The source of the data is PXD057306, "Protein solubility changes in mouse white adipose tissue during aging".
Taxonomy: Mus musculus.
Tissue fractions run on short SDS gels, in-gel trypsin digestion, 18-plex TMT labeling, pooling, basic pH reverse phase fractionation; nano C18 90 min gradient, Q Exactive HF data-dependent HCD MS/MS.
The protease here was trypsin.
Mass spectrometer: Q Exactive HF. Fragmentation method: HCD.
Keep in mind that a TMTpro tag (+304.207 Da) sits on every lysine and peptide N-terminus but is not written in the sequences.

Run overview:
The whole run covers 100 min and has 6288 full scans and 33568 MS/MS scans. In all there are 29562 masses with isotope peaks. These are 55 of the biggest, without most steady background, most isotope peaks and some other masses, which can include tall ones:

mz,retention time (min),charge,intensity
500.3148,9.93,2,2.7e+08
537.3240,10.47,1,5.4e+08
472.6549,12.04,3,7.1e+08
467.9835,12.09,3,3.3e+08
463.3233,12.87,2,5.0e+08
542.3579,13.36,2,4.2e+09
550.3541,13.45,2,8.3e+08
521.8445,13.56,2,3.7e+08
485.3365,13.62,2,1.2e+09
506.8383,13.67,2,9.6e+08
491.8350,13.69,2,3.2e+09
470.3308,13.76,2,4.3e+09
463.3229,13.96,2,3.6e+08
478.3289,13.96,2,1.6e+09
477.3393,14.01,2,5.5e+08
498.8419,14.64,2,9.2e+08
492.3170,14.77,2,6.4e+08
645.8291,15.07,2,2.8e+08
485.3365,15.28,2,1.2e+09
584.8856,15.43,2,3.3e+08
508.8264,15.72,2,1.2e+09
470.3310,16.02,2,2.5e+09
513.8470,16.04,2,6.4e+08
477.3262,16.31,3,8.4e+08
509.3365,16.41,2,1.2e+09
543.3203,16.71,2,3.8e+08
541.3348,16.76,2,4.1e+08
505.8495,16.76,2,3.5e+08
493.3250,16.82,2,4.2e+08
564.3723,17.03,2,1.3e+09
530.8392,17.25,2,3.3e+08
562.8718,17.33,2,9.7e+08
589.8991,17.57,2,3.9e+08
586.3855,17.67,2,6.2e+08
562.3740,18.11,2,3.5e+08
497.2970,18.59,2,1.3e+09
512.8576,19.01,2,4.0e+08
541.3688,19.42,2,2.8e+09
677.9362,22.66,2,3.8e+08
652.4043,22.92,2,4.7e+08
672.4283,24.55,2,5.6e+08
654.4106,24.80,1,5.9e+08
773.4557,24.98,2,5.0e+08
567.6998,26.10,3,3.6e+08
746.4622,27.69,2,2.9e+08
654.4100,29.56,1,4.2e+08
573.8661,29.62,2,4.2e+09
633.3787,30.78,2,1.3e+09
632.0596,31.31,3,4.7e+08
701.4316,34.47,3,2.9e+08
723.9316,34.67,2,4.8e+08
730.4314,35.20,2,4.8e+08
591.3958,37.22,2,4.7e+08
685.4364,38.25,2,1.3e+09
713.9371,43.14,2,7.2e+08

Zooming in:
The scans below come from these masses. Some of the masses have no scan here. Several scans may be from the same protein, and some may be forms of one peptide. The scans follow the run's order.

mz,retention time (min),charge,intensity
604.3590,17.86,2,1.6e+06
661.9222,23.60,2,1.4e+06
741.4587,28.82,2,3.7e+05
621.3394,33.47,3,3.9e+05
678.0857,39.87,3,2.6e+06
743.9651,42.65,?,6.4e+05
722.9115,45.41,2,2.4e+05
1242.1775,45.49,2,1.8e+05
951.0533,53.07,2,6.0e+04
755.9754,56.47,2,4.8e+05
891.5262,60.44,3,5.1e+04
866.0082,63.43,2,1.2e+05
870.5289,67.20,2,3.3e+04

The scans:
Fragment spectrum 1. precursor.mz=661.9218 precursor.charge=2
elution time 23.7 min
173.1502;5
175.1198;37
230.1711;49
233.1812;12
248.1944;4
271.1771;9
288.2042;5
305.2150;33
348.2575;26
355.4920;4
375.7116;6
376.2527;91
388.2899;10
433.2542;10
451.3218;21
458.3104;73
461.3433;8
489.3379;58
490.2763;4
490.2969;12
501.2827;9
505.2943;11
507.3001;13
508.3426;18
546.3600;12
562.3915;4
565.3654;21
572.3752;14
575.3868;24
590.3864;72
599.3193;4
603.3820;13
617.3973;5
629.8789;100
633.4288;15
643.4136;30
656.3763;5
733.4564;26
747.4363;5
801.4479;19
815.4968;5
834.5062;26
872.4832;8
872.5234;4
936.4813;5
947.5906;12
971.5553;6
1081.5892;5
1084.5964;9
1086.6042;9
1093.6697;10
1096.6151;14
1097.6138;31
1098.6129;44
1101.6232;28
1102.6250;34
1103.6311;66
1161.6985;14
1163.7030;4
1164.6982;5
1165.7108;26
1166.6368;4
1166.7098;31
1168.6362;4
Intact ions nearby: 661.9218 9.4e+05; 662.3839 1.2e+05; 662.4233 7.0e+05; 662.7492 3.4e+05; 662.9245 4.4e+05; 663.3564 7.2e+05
Shortlist:
#1 ALTAPGGK 0.98
Protein: Exosome complex exonuclease RRP44 (Dis3, Q9CSH3)
Assigned peaks:
whole tag	305.22
a1	348.26
b1	376.25
y1	451.32
a2	461.34
b2	489.34
y2	508.34
a3	562.39
y3	565.37
b3-18	572.38
b3	590.39
b4-18	643.41
y5	733.46
b6	815.50
y6	834.51
b7	872.52
y7	947.59

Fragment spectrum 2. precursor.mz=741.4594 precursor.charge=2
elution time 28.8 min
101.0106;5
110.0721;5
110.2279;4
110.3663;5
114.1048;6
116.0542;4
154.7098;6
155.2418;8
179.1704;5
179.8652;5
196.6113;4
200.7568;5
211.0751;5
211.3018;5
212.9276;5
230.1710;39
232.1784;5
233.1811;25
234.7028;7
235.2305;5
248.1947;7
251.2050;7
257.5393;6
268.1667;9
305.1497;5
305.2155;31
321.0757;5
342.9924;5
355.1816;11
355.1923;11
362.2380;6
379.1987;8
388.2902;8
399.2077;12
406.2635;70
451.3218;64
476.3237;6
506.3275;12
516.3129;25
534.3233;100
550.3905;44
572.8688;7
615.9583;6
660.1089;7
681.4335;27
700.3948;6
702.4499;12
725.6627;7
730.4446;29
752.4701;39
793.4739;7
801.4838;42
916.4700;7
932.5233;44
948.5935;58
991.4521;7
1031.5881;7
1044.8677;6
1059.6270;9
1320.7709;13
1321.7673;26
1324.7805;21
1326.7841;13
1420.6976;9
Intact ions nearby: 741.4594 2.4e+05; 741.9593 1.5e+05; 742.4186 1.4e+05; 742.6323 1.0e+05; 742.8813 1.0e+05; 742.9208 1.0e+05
Shortlist:
#1 TQPVAMVK 0.99
Protein: Protein PML (Pml, Q60953)
Assigned peaks:
int(PVA)	268.17
whole tag	305.22
int(PVAM)	399.21
b1	406.26
y1	451.32
a2	506.33
b2-18	516.31
b2	534.32
y2	550.39
y3	681.43
a4	702.45
b4	730.44
y4	752.47
b5	801.48
b6	932.52
y6	948.59
b7	1031.59
y7-17	1059.63

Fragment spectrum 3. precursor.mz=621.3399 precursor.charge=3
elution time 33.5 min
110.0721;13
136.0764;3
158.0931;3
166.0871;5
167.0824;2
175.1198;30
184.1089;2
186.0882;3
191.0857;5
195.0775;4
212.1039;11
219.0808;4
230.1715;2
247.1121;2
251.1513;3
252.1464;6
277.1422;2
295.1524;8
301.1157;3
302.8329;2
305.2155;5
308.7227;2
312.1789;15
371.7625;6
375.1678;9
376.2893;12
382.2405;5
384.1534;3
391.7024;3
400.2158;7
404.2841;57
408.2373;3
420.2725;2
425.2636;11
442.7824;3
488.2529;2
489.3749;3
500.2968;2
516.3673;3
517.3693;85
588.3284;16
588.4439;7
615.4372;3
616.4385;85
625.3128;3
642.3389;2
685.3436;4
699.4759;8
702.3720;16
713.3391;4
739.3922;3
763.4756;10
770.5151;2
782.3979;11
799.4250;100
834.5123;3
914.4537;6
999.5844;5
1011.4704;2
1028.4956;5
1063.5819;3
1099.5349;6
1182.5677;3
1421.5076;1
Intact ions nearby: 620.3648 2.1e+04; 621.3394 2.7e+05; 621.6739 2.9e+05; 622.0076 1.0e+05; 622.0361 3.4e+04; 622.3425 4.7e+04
Shortlist:
#1 VLVM(+15.99)ANDPNYLHR 0.99
Protein: Serine/threonine-protein phosphatase 2A 65 kDa regulatory subunit A beta isoform (Ppp2r1b, Q7TNP2)
Assigned peaks:
immonium H	110.07
immonium Y	136.08
y1-17	158.09
y1	175.12
int(PN-28)	184.11
int(AN)	186.09
int(M(+15.99)A-28)	191.09
int(PN)	212.10
int(M(+15.99)A)	219.08
int(VM(+15.99))	247.11
int(LH)	251.15
y2-17	295.15
int(AND)	301.12
whole tag	305.22
y2	312.18
int(PNY)	375.17
a1	376.29
y6-17^2	391.70
y6^2	400.22
b1	404.28
y3-17	408.24
y3	425.26
int(PNYL)	488.25
a2	489.37
b2	517.37
y4	588.33
a3	588.44
b3	616.44
int(PNYLH)	625.31
y5-17	685.34
b4-64	699.48
y5	702.37
b4	763.48
b5-64	770.52
y6-17	782.40
y6	799.43
b5	834.51
y7	914.45
b7-64	999.58
y8-17	1011.47
y8	1028.50
b7	1063.58
y9	1099.53
y10-64	1182.57

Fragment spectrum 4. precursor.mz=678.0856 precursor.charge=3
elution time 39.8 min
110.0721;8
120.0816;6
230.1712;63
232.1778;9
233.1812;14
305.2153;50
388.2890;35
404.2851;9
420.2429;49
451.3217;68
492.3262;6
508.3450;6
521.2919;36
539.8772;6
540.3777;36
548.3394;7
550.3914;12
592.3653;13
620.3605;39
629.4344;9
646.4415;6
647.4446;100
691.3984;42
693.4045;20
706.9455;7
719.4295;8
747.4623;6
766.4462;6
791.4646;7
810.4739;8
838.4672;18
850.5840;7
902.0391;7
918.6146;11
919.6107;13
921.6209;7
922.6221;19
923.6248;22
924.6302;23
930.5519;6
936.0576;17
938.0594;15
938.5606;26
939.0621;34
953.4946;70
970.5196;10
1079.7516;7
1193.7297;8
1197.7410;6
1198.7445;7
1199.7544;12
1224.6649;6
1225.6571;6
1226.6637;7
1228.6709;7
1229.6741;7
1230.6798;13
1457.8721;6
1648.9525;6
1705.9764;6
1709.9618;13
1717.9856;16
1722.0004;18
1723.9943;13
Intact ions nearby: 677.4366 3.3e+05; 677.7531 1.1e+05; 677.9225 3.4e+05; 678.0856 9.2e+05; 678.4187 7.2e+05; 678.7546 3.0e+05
Shortlist:
#1 DTVAFDKPVK 0.99
Protein: Peroxisomal N(1)-acetyl-spermine/spermidine oxidase (Paox, Q8C0L6)
Assigned peaks:
immonium F	120.08
whole tag	305.22
b1	420.24
y1	451.32
b2	521.29
y4^2	540.38
int(DK)	548.34
y2	550.39
a3	592.37
b3	620.36
y3-18	629.43
y3	647.44
b4	691.40
b7^2	693.40
y7^2	706.95
int(AFDK)	766.45
b9^2	791.46
a5	810.47
b5	838.47
b6	953.49
y4	1079.75

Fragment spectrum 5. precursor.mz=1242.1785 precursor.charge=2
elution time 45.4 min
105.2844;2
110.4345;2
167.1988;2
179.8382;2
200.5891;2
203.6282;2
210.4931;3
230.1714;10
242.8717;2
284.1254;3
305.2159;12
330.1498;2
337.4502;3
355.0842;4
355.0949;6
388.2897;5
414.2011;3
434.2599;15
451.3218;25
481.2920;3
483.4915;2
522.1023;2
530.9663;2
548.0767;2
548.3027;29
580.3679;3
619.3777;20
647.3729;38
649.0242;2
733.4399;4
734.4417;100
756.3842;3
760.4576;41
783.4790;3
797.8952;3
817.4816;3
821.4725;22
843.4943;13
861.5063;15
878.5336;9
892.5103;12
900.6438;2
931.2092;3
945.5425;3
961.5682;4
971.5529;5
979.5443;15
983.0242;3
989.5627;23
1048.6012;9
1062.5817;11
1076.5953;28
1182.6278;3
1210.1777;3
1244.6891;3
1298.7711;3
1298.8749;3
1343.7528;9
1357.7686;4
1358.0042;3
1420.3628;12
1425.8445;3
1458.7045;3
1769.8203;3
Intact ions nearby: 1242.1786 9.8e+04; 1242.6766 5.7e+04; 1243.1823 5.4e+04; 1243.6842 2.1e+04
Shortlist:
#1 ENVLTQSPAIM(+15.99)SASPGEK 0.99
Protein: Immunoglobulin kappa variable 4-57-1 (Igkv4-57-1, A0A075B5M4)
Assigned peaks:
int(PGE)	284.13
whole tag	305.22
int(TQSP)	414.20
b1	434.26
y1	451.32
b2	548.30
y2	580.37
a3	619.38
b3	647.37
y4	734.44
b4	760.46
y5	821.47
b5-18	843.49
b5	861.51
y6	892.51
a6	961.57
b6-18	971.55
y7	979.54
b6	989.56
a7	1048.60
y8-64	1062.58
b7	1076.60
parent-64^2	1210.18
b9	1244.69
y11-64	1343.75
b10	1357.77

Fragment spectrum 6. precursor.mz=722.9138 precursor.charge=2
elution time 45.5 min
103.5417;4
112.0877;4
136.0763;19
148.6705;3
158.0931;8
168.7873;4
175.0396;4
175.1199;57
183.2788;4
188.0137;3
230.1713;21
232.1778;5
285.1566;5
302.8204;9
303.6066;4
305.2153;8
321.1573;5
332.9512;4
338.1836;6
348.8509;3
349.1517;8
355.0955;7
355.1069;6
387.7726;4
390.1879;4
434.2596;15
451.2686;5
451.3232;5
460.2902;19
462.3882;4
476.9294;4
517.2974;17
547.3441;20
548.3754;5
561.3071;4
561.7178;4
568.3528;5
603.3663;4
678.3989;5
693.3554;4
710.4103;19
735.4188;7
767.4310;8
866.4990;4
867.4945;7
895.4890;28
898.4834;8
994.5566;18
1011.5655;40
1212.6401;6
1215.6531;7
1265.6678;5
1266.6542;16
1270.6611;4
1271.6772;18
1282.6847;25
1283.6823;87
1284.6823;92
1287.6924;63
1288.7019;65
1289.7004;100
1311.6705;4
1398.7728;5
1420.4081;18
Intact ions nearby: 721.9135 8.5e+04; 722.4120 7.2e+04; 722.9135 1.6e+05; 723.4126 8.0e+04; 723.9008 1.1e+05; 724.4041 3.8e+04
Shortlist:
#1 ELYGQVLYR 0.99
Protein: Signal recognition particle subunit SRP72 (Srp72, F8VQC1)
Assigned peaks:
immonium R-17	112.09
immonium Y	136.08
y1-17	158.09
y1	175.12
int(GQV)	285.16
whole tag	305.22
y2-17	321.16
y2	338.18
int(YGQ)	349.15
b1	434.26
y3	451.27
b2	547.34
y5	678.40
b3	710.41
y6	735.42
b4	767.43
a5	867.49
b5	895.49
y7	898.48
b6	994.56
y8	1011.57

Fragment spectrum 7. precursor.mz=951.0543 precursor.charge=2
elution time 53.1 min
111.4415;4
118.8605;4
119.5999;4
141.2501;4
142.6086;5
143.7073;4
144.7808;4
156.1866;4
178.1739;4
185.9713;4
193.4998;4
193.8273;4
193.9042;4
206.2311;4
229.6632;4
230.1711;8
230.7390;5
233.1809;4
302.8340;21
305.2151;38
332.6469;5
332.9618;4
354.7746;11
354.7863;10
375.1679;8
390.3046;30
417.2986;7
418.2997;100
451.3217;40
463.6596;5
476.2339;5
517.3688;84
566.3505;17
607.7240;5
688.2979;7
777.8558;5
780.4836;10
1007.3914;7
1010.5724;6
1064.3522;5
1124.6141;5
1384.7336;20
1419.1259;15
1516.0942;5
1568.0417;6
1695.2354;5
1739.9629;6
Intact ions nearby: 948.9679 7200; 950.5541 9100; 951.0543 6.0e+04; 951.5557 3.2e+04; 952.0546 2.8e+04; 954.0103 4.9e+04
Shortlist:
#1 IVPYNTETLDK 0.99
Protein: Phosphoinositide 3-kinase adapter protein 1 (Pik3ap1, Q9EQ32)
Assigned peaks:
whole tag	305.22
int(PYN)	375.17
a1	390.30
b1	418.30
y1	451.32
b2	517.37
y2	566.35
y4	780.48
y6	1010.57
y7	1124.61
y9	1384.73

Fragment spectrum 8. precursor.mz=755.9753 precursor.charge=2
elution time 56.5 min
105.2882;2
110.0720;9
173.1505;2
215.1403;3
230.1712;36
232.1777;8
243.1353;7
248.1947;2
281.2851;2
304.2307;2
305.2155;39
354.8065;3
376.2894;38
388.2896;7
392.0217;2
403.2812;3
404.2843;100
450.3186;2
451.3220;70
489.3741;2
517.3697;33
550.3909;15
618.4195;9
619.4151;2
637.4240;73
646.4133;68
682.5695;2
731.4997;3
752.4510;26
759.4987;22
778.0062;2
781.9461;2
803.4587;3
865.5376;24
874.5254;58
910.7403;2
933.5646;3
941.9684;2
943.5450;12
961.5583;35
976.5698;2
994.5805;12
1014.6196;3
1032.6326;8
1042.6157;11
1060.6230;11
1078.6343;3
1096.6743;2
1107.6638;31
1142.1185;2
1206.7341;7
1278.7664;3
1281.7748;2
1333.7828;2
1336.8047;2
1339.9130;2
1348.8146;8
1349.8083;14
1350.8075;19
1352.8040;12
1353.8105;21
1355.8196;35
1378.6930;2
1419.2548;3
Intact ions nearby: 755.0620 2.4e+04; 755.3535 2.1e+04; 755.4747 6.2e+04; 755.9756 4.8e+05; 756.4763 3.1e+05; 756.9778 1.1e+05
Shortlist:
#1 VLELDSVK 0.99
Protein: Serine/threonine-protein phosphatase 2A 65 kDa regulatory subunit A beta isoform (Ppp2r1b, Q7TNP2)
Assigned peaks:
int(LE-28)	215.14
int(LE)	243.14
whole tag	305.22
a1	376.29
b1	404.28
y1	451.32
a2	489.37
b2	517.37
y2	550.39
a3	618.42
y3-18	619.42
y3	637.42
b3	646.41
a4	731.50
y4	752.45
b4	759.50
y5	865.54
b5	874.53
a6	933.56
b6-18	943.55
b6	961.56
y6-18	976.57
y6	994.58
a7	1032.63
b7-18	1042.62
b7	1060.62
y7	1107.66

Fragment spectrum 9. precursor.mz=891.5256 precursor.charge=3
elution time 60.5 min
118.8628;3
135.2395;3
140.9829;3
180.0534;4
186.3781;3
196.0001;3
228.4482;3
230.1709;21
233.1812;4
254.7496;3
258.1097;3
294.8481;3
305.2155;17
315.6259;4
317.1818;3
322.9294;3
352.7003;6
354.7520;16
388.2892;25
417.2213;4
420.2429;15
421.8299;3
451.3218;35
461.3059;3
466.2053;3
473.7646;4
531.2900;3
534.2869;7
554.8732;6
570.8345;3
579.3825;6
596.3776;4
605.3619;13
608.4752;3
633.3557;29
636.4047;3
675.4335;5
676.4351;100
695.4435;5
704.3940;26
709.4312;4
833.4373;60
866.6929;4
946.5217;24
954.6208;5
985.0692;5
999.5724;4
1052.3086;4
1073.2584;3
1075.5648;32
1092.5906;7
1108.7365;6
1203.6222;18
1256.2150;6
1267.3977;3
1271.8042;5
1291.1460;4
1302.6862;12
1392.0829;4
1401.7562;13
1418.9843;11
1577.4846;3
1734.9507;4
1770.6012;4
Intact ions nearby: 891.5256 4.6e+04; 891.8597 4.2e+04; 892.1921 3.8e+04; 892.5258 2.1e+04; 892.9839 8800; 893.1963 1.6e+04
Shortlist:
#1 DNVAELEQVVYKPQK 0.99
Protein: Antiviral innate immune response receptor RIG-I (Rigi, Q6Q899)
Assigned peaks:
int(EQ)	258.11
whole tag	305.22
b1	420.24
y1	451.32
b2	534.29
y4^2	554.87
y2	579.38
int(YK)	596.38
a3	605.36
b3	633.36
y5^2	636.40
y3	676.44
int(VYK)	695.44
b4	704.39
b5	833.44
b6	946.52
b7	1075.56
y4	1108.74
b8	1203.62
y5	1271.80
b9	1302.69
b10	1401.76

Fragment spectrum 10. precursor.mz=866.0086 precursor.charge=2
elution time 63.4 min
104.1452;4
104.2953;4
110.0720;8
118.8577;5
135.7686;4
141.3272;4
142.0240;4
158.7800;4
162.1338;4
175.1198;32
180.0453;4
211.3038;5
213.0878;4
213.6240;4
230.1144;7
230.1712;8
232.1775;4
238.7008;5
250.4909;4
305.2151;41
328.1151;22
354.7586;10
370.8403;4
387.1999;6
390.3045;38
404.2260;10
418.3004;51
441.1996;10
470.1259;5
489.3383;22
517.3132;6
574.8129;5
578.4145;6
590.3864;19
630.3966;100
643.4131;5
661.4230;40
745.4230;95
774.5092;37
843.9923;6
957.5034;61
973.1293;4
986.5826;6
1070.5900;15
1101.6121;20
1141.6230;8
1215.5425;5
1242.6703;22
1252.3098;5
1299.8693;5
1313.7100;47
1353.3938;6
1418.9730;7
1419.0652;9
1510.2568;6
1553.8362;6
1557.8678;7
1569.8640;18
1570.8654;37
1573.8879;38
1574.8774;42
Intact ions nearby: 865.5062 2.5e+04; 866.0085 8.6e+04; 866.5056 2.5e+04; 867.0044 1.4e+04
Shortlist:
#1 IATALPDDIITQR 0.99
Protein: DnaJ homolog subfamily C member 1 (Dnajc1, Q61712)
Assigned peaks:
y1	175.12
int(PD)	213.09
int(TQ)	230.11
whole tag	305.22
int(PDD)	328.12
y3-17	387.20
a1	390.30
y3	404.23
b1	418.30
int(LPDD)	441.20
b2	489.34
y4	517.31
b3	590.39
y5	630.40
b4-18	643.41
b4	661.42
y6	745.42
b5	774.51
y8	957.50
b7	986.58
y9	1070.59
b8	1101.61
y10	1141.62
y11	1242.67
y12	1313.71

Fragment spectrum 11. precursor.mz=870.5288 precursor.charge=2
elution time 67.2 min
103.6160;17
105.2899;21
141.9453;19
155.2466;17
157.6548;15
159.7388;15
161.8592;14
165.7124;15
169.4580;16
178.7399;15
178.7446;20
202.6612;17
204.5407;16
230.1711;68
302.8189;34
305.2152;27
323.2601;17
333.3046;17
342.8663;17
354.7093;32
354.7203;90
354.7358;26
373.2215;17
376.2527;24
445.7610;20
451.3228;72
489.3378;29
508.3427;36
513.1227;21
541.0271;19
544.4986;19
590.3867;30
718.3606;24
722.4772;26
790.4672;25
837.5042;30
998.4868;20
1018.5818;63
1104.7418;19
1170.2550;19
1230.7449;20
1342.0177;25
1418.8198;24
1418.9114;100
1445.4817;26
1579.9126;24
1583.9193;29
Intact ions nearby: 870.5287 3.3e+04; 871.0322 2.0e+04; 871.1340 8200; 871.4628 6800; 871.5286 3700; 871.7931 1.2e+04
Shortlist:
#1 ALTAELDTLGK 0.99
Protein: 17-beta-hydroxysteroid dehydrogenase 13 (Hsd17b13, Q8VCR2)
Assigned peaks:
whole tag	305.22
b1	376.25
y1	451.32
b2	489.34
y2	508.34
b3	590.39
y4	722.48
b5	790.47
y5	837.50
b7	1018.58

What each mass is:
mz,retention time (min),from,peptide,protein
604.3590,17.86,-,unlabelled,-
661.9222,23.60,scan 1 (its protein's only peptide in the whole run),ALTAPGGK,Dis3 (rests on one peptide)
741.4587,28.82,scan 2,TQPVAMVK,Pml
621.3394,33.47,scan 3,VLVM(+15.99)ANDPNYLHR,Ppp2r1b
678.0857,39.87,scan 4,DTVAFDKPVK,Paox
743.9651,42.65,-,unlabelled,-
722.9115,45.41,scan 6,ELYGQVLYR,Srp72
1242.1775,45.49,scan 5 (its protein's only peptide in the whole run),ENVLTQSPAIM(+15.99)SASPGEK,Igkv4-57-1 (rests on one peptide)
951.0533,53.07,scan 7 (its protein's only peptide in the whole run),IVPYNTETLDK,Pik3ap1 (rests on one peptide)
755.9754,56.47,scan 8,VLELDSVK,Ppp2r1b
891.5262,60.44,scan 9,DNVAELEQVVYKPQK,Rigi
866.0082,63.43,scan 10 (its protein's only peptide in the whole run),IATALPDDIITQR,Dnajc1 (rests on one peptide)
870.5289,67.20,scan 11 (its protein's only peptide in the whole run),ALTAELDTLGK,Hsd17b13 (rests on one peptide)

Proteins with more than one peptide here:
- Scans 3 and 8: 2 peptides of Serine/threonine-protein phosphatase 2A 65 kDa regulatory subunit A beta isoform (Ppp2r1b, Q7TNP2). These scans cover residues 207-214 and 498-510 of its 601 residues.